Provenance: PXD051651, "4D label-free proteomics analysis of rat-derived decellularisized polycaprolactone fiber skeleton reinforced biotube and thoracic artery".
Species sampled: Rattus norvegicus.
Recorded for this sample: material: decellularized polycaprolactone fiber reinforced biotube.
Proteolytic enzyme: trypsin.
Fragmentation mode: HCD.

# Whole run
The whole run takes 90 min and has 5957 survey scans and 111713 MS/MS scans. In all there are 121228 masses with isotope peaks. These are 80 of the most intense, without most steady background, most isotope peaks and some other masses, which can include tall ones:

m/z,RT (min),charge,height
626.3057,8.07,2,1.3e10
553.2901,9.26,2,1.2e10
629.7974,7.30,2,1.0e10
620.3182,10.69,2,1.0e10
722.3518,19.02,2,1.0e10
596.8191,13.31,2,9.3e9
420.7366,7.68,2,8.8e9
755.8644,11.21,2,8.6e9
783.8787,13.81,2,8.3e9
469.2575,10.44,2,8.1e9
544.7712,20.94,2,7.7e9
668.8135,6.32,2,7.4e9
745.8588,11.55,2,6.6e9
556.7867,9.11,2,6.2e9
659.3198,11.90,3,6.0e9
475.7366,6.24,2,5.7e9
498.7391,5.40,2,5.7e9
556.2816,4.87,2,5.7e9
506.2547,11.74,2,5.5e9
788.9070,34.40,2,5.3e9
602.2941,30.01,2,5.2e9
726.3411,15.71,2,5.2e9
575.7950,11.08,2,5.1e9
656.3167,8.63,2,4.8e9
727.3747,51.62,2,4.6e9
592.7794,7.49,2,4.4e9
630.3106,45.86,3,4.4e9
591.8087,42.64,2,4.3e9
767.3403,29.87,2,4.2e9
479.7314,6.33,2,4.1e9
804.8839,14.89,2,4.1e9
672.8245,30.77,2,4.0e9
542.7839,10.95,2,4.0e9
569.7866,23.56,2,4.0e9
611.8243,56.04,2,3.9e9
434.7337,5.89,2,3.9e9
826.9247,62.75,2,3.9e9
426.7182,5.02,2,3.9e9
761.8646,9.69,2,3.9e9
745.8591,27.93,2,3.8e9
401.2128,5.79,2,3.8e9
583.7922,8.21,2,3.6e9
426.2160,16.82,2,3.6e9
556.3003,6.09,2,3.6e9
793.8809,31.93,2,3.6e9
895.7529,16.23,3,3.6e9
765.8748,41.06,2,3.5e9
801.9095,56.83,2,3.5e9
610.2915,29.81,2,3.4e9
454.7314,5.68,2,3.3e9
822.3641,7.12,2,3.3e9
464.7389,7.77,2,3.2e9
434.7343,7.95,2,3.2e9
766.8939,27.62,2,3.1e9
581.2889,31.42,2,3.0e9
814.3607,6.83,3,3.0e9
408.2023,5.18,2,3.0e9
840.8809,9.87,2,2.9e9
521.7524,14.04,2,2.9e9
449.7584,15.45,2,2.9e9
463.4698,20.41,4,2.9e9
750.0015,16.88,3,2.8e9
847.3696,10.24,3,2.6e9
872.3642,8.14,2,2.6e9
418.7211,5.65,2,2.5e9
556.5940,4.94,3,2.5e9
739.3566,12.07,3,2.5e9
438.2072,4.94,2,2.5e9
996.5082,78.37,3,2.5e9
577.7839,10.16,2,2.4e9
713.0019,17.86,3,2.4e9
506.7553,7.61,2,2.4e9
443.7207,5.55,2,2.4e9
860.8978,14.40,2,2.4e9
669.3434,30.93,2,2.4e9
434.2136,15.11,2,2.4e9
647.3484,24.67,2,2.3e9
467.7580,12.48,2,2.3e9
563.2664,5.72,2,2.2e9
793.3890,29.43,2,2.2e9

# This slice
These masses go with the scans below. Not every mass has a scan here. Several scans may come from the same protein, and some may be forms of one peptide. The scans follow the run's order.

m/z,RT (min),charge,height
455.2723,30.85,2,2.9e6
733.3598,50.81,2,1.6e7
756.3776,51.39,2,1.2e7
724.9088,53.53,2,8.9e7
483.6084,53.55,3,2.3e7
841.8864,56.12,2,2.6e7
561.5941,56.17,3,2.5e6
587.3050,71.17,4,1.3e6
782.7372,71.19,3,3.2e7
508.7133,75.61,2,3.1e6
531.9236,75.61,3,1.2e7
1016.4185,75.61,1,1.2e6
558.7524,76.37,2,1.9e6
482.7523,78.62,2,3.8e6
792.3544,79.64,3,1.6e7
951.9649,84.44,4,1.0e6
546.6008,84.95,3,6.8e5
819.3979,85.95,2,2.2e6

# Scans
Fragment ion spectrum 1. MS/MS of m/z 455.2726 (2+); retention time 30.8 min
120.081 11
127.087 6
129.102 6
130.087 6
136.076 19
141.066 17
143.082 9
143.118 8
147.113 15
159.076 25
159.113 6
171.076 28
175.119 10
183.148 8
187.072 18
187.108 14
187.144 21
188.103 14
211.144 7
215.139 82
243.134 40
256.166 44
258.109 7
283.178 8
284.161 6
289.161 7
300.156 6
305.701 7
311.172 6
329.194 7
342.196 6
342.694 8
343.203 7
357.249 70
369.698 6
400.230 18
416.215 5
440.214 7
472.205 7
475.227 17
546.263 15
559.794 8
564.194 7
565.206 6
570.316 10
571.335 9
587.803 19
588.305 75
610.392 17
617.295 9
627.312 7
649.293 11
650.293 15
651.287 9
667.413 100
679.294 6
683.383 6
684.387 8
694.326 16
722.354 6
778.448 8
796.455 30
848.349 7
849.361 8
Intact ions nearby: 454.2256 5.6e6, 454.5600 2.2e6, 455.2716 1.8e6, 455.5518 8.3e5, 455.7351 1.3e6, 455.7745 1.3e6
Rank 1: LEGPGVPIK - firm
Peak assignments:
y1-H2O: 129.102
y1-NH3: 130.087
y1: 147.113
a2: 215.139
b2: 243.134
b3: 300.156
y6++: 305.701
int(GPGV): 311.172
y3: 357.249
y6: 610.392
y7: 667.413
y8-H2O: 778.448
y8: 796.455

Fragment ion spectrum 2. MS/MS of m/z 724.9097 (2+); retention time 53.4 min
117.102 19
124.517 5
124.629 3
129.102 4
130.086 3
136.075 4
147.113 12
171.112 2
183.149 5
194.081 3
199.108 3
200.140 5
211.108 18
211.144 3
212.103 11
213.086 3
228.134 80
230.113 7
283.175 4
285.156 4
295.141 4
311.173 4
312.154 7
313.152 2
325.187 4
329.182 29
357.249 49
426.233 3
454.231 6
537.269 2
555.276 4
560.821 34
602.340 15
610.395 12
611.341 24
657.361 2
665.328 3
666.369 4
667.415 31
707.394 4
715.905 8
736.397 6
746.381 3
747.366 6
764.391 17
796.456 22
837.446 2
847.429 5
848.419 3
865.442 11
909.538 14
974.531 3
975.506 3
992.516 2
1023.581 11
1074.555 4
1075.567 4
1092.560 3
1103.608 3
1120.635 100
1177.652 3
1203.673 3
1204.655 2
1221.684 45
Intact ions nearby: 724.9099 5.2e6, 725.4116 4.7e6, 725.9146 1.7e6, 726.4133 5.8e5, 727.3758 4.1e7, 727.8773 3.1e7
Compared with scan 1, the neutral mass is about 539.27 Da heavier. Recurring here: scan 1's y1, y3, y6, y7 and y8.
Rank 1: VQTPNLEGPGVPIK - firm
Peak assignments:
y1-H2O: 129.102
y1-NH3: 130.086
y1: 147.113
int(TP-CO): 171.112
int(PI-CO): 183.149
int(TP): 199.108
a2: 200.140
b2-NH3: 211.108
int(PI): 211.144
int(PN): 212.103
b2: 228.134
int(QT): 230.113
int(TPN-H2O): 295.141
b3-H2O: 311.173
b3-NH3: 312.154
int(TPN): 313.152
int(PNL): 325.187
b3: 329.182
y3: 357.249
b4: 426.233
int(PNLE): 454.231
y11++: 560.821
y12-H2O++: 602.340
y6: 610.395
y12++: 611.341
y13-H2O++: 666.369
y7: 667.415
prec-H2O++: 715.905
b7-H2O: 764.391
y8: 796.456
y9: 909.538
y10: 1023.581
b11-H2O: 1074.555
b11-H2O isotope: 1075.567
b11: 1092.560
y11-NH3: 1103.608
y11: 1120.635
y12-H2O: 1203.673
y12-NH3: 1204.655
y12: 1221.684

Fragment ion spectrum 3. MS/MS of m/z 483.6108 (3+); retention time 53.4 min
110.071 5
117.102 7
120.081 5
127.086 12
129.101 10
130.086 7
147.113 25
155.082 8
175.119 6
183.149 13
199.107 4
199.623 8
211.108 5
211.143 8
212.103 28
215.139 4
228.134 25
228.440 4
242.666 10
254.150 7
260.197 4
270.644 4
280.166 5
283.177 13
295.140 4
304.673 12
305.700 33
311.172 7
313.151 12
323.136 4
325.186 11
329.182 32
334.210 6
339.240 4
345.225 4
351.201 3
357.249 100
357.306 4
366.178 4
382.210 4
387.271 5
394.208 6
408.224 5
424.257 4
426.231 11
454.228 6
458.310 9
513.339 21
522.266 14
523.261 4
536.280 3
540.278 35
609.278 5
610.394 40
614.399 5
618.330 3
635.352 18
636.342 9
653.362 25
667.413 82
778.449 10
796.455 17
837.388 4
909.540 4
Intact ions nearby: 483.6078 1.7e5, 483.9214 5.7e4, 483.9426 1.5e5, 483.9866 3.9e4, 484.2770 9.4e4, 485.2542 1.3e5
Same neutral mass as scan 2, in a different charge state and at about the same time. The peaks in common include scan 2's b3, b4, y1, y3, y6, y7, y8 and y9.
Rank 1: VQTPNLEGPGVPIK - good
Peak assignments:
int(GP-CO): 127.086
y1-H2O: 129.101
y1-NH3: 130.086
y1: 147.113
int(GP): 155.082
int(PI-CO): 183.149
int(TP): 199.107
b2-NH3: 211.108
int(PI): 211.143
int(PN): 212.103
b2: 228.134
int(PGV): 254.150
y2: 260.197
int(TPN-H2O): 295.140
y6++: 305.700
b3-H2O: 311.172
int(TPN): 313.151
int(PNL): 325.186
b3: 329.182
y7++: 334.210
y3-H2O: 339.240
int(PGVP): 351.201
y3: 357.249
b4-H2O: 408.224
b4: 426.231
int(PNLE): 454.228
y5: 513.339
b5-H2O: 522.266
b5: 540.278
y6: 610.394
b6-H2O: 635.352
b6: 653.362
y7: 667.413
y8-H2O: 778.449
y8: 796.455
y9: 909.540

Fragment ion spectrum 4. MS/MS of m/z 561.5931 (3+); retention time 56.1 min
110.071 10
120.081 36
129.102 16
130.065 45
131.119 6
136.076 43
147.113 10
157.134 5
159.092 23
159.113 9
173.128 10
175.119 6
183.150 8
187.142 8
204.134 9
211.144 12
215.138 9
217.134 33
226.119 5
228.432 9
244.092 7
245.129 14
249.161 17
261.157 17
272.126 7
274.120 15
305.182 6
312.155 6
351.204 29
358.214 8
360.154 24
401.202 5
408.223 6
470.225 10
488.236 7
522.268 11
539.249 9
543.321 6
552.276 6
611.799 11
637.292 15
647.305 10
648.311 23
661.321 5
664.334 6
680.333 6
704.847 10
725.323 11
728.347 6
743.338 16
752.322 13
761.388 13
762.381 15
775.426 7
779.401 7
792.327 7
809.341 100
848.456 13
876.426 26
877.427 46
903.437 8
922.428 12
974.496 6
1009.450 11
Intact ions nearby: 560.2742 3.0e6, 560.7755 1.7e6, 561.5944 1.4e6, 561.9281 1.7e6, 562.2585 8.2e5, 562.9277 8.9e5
Rank 1: LTDASWSIGDDNFNK - firm
Peak assignments:
imm(F): 120.081
y1-H2O: 129.102
y1: 147.113
imm(W): 159.092
a2: 187.142
b2: 215.138
y2: 261.157
b3-H2O: 312.155
b4: 401.202
y3: 408.223
b5-H2O: 470.225
b5: 488.236
y4: 522.268
y5: 637.292
b7-H2O: 743.338
y6: 752.322
y7-NH3: 792.327
y7: 809.341
y8: 922.428
y9: 1009.450

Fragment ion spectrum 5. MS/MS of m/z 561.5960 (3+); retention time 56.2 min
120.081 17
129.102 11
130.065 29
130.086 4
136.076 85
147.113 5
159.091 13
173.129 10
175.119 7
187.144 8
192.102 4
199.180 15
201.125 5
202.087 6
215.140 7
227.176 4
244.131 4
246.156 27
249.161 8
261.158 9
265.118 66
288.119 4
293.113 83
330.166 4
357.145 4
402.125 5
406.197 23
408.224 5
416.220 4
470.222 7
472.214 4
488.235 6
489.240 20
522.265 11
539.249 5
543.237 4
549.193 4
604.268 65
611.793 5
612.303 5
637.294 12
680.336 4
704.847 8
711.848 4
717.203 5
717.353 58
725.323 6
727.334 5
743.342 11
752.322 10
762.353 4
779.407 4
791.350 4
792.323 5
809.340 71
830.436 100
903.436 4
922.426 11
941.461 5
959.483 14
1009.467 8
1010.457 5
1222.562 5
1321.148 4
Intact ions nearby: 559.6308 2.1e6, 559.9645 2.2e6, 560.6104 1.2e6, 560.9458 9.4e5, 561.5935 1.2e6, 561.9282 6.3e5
The same precursor as scan 4 and at about the same time. Recurring here: that scan's y2, y3, y4, y5, y6, y7, y8 and y9.
Rank 1: LTDASWSIGDDNFNK - firm
Peak assignments:
imm(F): 120.081
y1-H2O: 129.102
y1-NH3: 130.086
y1: 147.113
imm(W): 159.091
a2: 187.144
b2: 215.140
y2-NH3: 244.131
y2: 261.158
int(TDA): 288.119
b3: 330.166
int(GDDN): 402.125
y3: 408.224
b5-H2O: 470.222
b5: 488.235
y4: 522.265
y5: 637.294
b7-H2O: 743.342
y6: 752.322
y7-NH3: 792.323
y7: 809.340
y8: 922.426
y9: 1009.467

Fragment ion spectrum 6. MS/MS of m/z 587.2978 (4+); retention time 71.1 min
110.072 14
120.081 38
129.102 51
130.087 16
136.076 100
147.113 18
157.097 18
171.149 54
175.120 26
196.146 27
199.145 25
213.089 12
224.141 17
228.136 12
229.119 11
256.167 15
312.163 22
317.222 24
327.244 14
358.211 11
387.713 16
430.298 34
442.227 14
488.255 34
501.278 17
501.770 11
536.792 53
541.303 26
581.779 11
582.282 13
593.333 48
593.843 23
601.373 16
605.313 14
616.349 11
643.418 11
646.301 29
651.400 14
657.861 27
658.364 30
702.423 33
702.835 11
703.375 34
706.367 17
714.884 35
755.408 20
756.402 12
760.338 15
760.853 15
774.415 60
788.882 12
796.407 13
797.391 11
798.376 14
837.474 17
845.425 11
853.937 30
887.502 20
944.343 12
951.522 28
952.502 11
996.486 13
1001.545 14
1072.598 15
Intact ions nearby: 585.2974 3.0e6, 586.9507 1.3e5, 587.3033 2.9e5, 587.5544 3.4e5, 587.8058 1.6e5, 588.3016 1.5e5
Rank 1: VVGVADVDYNELANIASKPSER - good
Peak assignments:
int(VG-CO): 129.102
imm(Y): 136.076
int(VG): 157.097
a2: 171.149
y1: 175.120
b2: 199.145
int(NI): 228.136
b3: 256.167
y7++: 387.713
y4: 488.255
y9++: 501.278
y10++: 536.792
b6: 541.303
y11++: 593.333
y5: 616.349
y12++: 657.861
y12++ isotope: 658.364
y6: 703.375
y13-NH3++: 706.367
y13++: 714.884
b8: 755.408
y7-H2O: 756.402
y7: 774.415
y14++: 796.407
y15-NH3++: 845.425
y15++: 853.937
y8: 887.502
y18++: 996.486
y9: 1001.545
y10: 1072.598

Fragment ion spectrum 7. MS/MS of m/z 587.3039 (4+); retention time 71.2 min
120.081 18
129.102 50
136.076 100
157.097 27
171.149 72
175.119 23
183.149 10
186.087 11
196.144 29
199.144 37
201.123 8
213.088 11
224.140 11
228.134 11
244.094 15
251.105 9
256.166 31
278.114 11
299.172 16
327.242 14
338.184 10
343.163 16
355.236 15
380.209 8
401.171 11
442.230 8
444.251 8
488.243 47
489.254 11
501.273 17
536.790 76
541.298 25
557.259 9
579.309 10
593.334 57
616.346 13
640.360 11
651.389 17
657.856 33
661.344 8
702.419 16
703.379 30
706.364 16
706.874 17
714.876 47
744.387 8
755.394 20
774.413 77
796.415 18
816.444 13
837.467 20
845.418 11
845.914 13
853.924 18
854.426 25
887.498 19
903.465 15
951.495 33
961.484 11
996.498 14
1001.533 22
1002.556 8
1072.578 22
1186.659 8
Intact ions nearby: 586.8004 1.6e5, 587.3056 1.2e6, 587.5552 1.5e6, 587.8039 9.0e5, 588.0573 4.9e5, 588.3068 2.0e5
Same precursor as scan 6 and at about the same time. Recurring here: scan 6's y10, y10++, y11++, y12++, y13++, y14++, y15++ and y18++.
Rank 1: VVGVADVDYNELANIASKPSER - firm
Peak assignments:
int(VG-CO): 129.102
imm(Y): 136.076
int(VG): 157.097
a2: 171.149
y1: 175.119
int(AN): 186.087
b2: 199.144
int(NI): 228.134
int(NE): 244.094
b3: 256.166
int(YN): 278.114
int(LAN): 299.172
a4: 327.242
int(GVAD): 343.163
b4: 355.236
int(ADVD): 401.171
int(KPSE): 442.230
y8++: 444.251
y4: 488.243
y9++: 501.273
y10++: 536.790
b6: 541.298
y11++: 593.334
y5: 616.346
b7: 640.360
y12++: 657.856
y6: 703.379
y13-NH3++: 706.364
y13++: 714.876
b8: 755.394
y7: 774.413
y14++: 796.415
y15-NH3++: 845.418
y15-NH3++ isotope: 845.914
y15++: 853.924
y15++ isotope: 854.426
y8: 887.498
y16++: 903.465
y18++: 996.498
y9: 1001.533
y10: 1072.578

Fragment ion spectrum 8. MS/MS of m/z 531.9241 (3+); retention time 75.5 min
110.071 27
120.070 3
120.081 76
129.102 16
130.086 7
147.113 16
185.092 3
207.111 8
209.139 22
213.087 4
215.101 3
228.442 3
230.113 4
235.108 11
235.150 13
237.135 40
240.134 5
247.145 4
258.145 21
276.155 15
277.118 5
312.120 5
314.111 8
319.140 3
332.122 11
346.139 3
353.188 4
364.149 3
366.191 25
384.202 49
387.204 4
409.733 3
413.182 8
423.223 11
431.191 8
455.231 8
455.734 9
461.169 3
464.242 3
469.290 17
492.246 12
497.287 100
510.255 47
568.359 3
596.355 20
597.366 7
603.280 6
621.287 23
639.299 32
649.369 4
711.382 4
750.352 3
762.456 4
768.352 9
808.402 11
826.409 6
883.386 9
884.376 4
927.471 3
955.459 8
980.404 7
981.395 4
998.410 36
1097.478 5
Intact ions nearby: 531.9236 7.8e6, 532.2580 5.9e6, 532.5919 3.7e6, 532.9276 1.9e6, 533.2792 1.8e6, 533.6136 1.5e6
Rank 1: HVFIVDDFE[Dehydrated]SFEK - fair or HVFIVDDFES[Dehydrated]FEK - speculative
Peak assignments for the first candidate:
imm(H): 110.071
imm(F): 120.081
y1-H2O: 129.102
y1-NH3: 130.086
y1: 147.113
int(SF-CO): 207.111
a2: 209.139
int(VD): 215.101
int(SF): 235.108
b2: 237.135
int(VF): 247.145
y2-H2O: 258.145
y2: 276.155
int(FE): 277.118
int(FE[Dehydrated]S): 346.139
int(SFE): 364.149
b3-H2O: 366.191
b3: 384.202
y3: 423.223
int(DFE[Dehydrated]S): 461.169
a4: 469.290
y4-H2O: 492.246
b4: 497.287
y4: 510.255
a5: 568.359
b5: 596.355
y5-H2O: 603.280
y5: 621.287
b6: 711.382
y6-H2O: 750.352
y6: 768.352
b7-H2O: 808.402
b7: 826.409
y7: 883.386
b8-H2O: 955.459
y8-H2O: 980.404
y8: 998.410
y9: 1097.478

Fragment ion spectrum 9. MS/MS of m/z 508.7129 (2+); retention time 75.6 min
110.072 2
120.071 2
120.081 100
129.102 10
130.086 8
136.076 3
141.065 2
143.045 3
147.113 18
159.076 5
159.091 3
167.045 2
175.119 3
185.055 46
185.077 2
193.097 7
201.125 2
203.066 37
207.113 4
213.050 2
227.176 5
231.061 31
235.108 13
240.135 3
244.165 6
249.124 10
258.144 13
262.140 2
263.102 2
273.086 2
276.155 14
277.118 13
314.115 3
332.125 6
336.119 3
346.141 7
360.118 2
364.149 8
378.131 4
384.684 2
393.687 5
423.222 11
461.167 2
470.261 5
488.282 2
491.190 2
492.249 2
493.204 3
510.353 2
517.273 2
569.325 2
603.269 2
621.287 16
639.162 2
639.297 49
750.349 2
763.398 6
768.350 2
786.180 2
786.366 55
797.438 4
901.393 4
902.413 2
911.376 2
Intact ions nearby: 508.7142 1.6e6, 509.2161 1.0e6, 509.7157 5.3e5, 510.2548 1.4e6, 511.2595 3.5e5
Rank 1: DDFESFEK - firm
Peak assignments:
imm(F): 120.081
y1-H2O: 129.102
y1-NH3: 130.086
y1: 147.113
a2: 203.066
int(SF-CO): 207.113
b2-H2O: 213.050
b2: 231.061
int(SF): 235.108
int(FE-CO): 249.124
y2-H2O: 258.144
int(DF): 263.102
y2: 276.155
int(FE): 277.118
int(FES-H2O): 346.141
b3-H2O: 360.118
int(FES): 364.149
b3: 378.131
y6-H2O++: 384.684
y6++: 393.687
y3: 423.222
y4-H2O: 492.249
y5-H2O: 621.287
y5: 639.297
y6-H2O: 768.350
y6: 786.366
y7: 901.393

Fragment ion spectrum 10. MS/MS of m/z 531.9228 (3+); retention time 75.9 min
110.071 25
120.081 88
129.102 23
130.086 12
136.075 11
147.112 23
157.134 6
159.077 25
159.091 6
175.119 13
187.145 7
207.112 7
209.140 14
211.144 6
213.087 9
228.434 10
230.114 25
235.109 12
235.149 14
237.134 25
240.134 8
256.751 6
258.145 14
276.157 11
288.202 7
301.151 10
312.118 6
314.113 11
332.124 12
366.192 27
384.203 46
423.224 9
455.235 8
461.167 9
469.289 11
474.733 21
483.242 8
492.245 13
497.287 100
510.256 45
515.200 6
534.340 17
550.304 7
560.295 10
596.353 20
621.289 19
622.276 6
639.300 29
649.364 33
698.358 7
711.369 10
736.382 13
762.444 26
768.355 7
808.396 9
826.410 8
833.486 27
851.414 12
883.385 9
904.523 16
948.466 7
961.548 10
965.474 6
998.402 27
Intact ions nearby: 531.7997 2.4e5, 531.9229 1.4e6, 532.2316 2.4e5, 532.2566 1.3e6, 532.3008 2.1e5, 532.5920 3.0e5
Rank 1: HVFIVDDFE[Dehydrated]SFEK - speculative or HVFIVDDFES[Dehydrated]FEK - speculative or HVFIVDD[Dehydrated]FESFEK - speculative
Peak assignments for the first candidate:
imm(H): 110.071
imm(F): 120.081
y1-H2O: 129.102
y1-NH3: 130.086
y1: 147.112
int(SF-CO): 207.112
a2: 209.140
int(SF): 235.109
b2: 237.134
y2-H2O: 258.145
y2: 276.157
b3-H2O: 366.192
b3: 384.203
y3: 423.224
int(DFE[Dehydrated]S): 461.167
a4: 469.289
y4-H2O: 492.245
b4: 497.287
y4: 510.256
b5: 596.353
y5: 621.289
y6: 768.355
b7-H2O: 808.396
b7: 826.410
y7: 883.385
y8: 998.402

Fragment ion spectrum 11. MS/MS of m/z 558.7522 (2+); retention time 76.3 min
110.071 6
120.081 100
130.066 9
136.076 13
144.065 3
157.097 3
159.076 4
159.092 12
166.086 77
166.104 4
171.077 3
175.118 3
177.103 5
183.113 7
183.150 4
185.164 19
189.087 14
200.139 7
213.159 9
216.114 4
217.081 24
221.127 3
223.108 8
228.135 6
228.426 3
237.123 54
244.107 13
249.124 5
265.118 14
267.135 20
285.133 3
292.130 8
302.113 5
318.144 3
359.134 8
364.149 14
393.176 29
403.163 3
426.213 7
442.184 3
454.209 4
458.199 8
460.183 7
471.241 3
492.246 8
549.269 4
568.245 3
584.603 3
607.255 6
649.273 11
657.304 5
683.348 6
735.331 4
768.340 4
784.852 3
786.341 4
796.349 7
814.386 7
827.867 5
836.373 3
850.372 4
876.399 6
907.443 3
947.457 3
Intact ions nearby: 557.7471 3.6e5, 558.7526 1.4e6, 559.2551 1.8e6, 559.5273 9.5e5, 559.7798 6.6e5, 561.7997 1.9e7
Rank 1: TYQVGWDTF - firm
Peak assignments:
imm(F): 120.081
imm(Y): 136.076
int(VG): 157.097
imm(W): 159.092
y1: 166.086
int(DT-CO): 189.087
int(QV-CO): 200.139
int(GW-CO): 216.114
int(DT): 217.081
int(QV): 228.135
a2: 237.123
int(GW): 244.107
y2-H2O: 249.124
b2: 265.118
y2: 267.135
int(YQ): 292.130
int(WD): 302.113
int(GWD): 359.134
y3-H2O: 364.149
b3: 393.176
int(WDT): 403.163
int(GWDT): 460.183
b4: 492.246
b5: 549.269
y4: 568.245
y5-H2O: 607.255
b7: 850.372

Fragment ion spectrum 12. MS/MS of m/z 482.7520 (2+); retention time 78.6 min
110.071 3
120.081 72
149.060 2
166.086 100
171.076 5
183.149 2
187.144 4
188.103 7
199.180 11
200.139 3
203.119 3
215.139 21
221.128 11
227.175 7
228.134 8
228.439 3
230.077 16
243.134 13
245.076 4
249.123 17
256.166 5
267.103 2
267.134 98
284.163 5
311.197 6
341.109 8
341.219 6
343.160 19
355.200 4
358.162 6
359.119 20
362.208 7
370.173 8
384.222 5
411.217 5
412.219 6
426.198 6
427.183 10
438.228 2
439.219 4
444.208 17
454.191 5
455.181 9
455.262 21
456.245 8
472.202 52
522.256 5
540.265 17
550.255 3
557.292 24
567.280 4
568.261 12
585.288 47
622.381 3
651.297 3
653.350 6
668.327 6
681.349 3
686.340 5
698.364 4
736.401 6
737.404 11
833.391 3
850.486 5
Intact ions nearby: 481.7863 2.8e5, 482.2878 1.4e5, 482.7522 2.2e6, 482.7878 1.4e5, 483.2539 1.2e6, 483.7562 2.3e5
Rank 1: IEDNLITF - firm
Peak assignments:
imm(F): 120.081
y1: 166.086
int(LI-CO): 199.180
int(NL-CO): 200.139
a2: 215.139
int(LI): 227.175
int(NL): 228.134
int(DN): 230.077
b2: 243.134
int(ED): 245.076
y2-H2O: 249.123
y2: 267.134
int(EDN-H2O): 341.109
int(NLI): 341.219
int(DNL): 343.160
b3: 358.162
int(EDN): 359.119
y3-H2O: 362.208
a4: 444.208
b4-H2O: 454.191
b4-NH3: 455.181
int(DNLI): 456.245
b4: 472.202
a5: 557.292
b5-H2O: 567.280
b5-NH3: 568.261
b5: 585.288
b6-NH3: 681.349

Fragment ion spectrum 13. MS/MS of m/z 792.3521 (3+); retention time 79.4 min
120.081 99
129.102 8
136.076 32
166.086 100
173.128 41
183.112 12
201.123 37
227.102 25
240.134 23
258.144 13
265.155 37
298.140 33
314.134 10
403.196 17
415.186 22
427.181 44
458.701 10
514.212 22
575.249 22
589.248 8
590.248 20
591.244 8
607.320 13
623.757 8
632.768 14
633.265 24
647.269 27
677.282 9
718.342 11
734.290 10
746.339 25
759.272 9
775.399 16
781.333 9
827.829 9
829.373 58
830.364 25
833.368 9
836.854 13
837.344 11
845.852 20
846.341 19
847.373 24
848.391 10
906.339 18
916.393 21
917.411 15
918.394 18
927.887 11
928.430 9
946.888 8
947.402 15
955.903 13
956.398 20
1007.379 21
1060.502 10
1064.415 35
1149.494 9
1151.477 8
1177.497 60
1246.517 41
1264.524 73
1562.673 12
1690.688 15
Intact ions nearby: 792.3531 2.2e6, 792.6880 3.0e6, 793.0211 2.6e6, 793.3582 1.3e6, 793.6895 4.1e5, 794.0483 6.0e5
Rank 1: GSETSHC[Carbamidomethyl]FTGLSPEAEYGVTVF - firm
Peak assignments:
imm(F): 120.081
imm(Y): 136.076
y1: 166.086
int(LS-CO): 173.128
int(LS-H2O): 183.112
int(LS): 201.123
int(PE): 227.102
int(GLS-H2O): 240.134
int(GLS): 258.144
y2: 265.155
int(PEA): 298.140
int(SPE): 314.134
int(PEAE): 427.181
b11++: 589.248
int(PEAEY): 590.248
b12-H2O++: 623.757
b12++: 632.768
int(PEAEYG): 647.269
b7: 759.272
b15++: 781.333
b16-H2O++: 836.854
b16++: 845.852
b8: 906.339
b17-H2O++: 918.394
b18-H2O++: 946.888
b18++: 955.903
b18++ isotope: 956.398
b9: 1007.379
b10: 1064.415
a11: 1149.494
b11: 1177.497
b12-H2O: 1246.517
b12: 1264.524
b16: 1690.688

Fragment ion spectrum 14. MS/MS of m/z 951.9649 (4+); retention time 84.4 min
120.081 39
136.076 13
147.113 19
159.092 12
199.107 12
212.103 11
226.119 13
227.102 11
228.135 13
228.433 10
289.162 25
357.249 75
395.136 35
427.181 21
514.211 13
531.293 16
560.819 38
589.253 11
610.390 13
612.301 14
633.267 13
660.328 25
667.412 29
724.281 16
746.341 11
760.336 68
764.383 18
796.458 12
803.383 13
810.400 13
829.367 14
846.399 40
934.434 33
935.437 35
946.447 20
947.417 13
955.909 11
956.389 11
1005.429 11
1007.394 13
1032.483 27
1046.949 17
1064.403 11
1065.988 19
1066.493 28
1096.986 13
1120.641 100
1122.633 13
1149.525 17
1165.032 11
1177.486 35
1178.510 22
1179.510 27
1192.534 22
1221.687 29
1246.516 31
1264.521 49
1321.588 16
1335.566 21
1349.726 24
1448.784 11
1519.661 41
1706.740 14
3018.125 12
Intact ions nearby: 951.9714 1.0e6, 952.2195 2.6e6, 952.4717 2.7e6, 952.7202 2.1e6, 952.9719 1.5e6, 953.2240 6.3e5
Compared with scan 13, the neutral mass is about 1429.80 Da heavier. The peaks in common include scan 13's b9, b10, b11, b11++, b12 and b18++.
Rank 1: GSETSHC[Carbamidomethyl]FTGLSPEAEYGVTVFVQTPNLEGPGVPIK - good
Peak assignments:
imm(F): 120.081
imm(Y): 136.076
y1: 147.113
int(TP): 199.107
int(PN): 212.103
int(PE): 227.102
int(VQ): 228.135
y3: 357.249
int(PEAE): 427.181
y11++: 560.819
b11++: 589.253
y6: 610.390
y7: 667.412
y8: 796.458
b18++: 955.909
b19++: 1005.429
b9: 1007.394
b20-H2O++: 1046.949
b10: 1064.403
y11: 1120.641
b11: 1177.486
y12: 1221.687
b12-H2O: 1246.516
b12: 1264.521
y13: 1349.726
y14: 1448.784

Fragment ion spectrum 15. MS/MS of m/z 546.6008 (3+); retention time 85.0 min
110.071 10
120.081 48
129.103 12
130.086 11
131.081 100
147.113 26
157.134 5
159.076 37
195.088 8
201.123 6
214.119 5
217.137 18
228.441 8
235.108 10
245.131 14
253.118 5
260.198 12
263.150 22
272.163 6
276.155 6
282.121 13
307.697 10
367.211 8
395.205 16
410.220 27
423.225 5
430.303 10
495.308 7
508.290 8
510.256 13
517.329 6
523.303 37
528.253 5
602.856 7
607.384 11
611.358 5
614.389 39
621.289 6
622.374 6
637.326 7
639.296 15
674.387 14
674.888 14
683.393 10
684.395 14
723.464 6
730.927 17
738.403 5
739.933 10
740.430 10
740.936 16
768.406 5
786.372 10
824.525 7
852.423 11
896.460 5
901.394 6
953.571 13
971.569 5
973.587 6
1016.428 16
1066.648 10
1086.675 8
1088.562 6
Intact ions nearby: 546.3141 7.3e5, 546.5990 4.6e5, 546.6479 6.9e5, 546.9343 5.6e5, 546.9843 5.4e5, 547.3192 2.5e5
Against scan 9, this peptide measures about 621.37 Da heavier. The peaks in common include that scan's y1, y2, y3, y5, y6 and y7. Shifted by that mass: that scan's b2 to 852.423 (b7 here).
Rank 1: [Delta:H(2)C(2)]-HVFIVDDFESFEK - good
Peak assignments:
imm(H): 110.071
imm(F): 120.081
y1-H2O: 129.103
y1-NH3: 130.086
y1: 147.113
b2: 263.150
y2: 276.155
b3: 410.220
y3: 423.225
a4: 495.308
y4: 510.256
b4: 523.303
y5-H2O: 621.289
b5: 622.374
y5: 639.296
y6: 786.372
b7: 852.423
y7: 901.394
y8: 1016.428

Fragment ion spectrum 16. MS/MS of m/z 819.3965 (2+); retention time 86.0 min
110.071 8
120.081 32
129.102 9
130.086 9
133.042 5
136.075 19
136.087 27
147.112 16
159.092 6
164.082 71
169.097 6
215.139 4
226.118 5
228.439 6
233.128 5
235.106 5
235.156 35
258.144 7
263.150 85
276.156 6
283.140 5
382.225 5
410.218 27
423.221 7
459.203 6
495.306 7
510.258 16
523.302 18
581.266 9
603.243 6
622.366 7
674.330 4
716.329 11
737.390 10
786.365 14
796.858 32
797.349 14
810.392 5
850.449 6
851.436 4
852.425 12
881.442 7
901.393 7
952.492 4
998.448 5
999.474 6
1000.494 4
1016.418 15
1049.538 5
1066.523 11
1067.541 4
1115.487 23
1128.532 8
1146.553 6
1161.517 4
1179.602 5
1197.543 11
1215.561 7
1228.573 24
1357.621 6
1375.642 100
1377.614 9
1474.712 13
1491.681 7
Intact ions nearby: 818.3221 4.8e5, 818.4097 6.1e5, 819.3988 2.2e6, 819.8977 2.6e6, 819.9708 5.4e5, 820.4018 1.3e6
The same neutral mass as scan 15, at another charge. Recurring here: that scan's b7, y1, y2, y3, y4, y6, y7 and y8.
Rank 1: [Delta:H(2)C(2)]-HVFIVDDFESFEK - fair
Peak assignments:
imm(H): 110.071
imm(F): 120.081
y1-H2O: 129.102
y1-NH3: 130.086
a1: 136.087
y1: 147.112
b1: 164.082
int(SF): 235.106
a2: 235.156
y2-H2O: 258.144
b2: 263.150
y2: 276.156
a3: 382.225
b3: 410.218
y3: 423.221
a4: 495.306
y4: 510.258
b4: 523.302
b5: 622.366
b6: 737.390
y6: 786.365
prec-H2O++: 810.392
b7: 852.425
y7: 901.393
y8: 1016.418
y9: 1115.487
b9: 1128.532
b10: 1215.561
y10: 1228.573
y11-H2O: 1357.621
y11: 1375.642
y12: 1474.712
b12: 1491.681

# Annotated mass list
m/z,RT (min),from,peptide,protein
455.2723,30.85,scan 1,LEGPGVPIK,Col12a1
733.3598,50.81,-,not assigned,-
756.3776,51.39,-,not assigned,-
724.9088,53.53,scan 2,VQTPNLEGPGVPIK,Col12a1
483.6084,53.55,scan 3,VQTPNLEGPGVPIK,Col12a1
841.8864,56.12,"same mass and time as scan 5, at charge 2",LTDASWSIGDDNFNK,Col12a1
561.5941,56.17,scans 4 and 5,LTDASWSIGDDNFNK,Col12a1
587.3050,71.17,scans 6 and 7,VVGVADVDYNELANIASKPSER,Col12a1
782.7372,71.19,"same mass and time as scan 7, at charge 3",VVGVADVDYNELANIASKPSER,Col12a1
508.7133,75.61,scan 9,DDFESFEK,Col12a1
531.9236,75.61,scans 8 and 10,HVFIVDDFE[Dehydrated]SFEK (site uncertain),Col12a1
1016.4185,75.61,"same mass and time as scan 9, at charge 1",DDFESFEK,Col12a1
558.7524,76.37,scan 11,TYQVGWDTF,Col12a1
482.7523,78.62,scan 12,IEDNLITF,Col12a1
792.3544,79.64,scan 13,GSETSHC[Carbamidomethyl]FTGLSPEAEYGVTVF,Col12a1
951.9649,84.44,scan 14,GSETSHC[Carbamidomethyl]FTGLSPEAEYGVTVFVQTPNLEGPGVPIK,Col12a1
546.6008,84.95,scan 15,[Delta:H(2)C(2)]-HVFIVDDFESFEK,Col12a1
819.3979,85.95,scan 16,[Delta:H(2)C(2)]-HVFIVDDFESFEK (uncertain),"Col12a1, if the peptide is right"

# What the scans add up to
- Scans 1, 2, 3, 4, 5, 6, 7, 8, 9, 11, 12, 13, 14 and 15: 10 peptides of Collagen type XII alpha 1 chain (Col12a1, A0A0G2KAJ7). These scans cover residues 2213-2221, 2253-2288, 2328-2342 and 2458-2500 of its 3064 residues. Scans 10 and 16 may belong here too.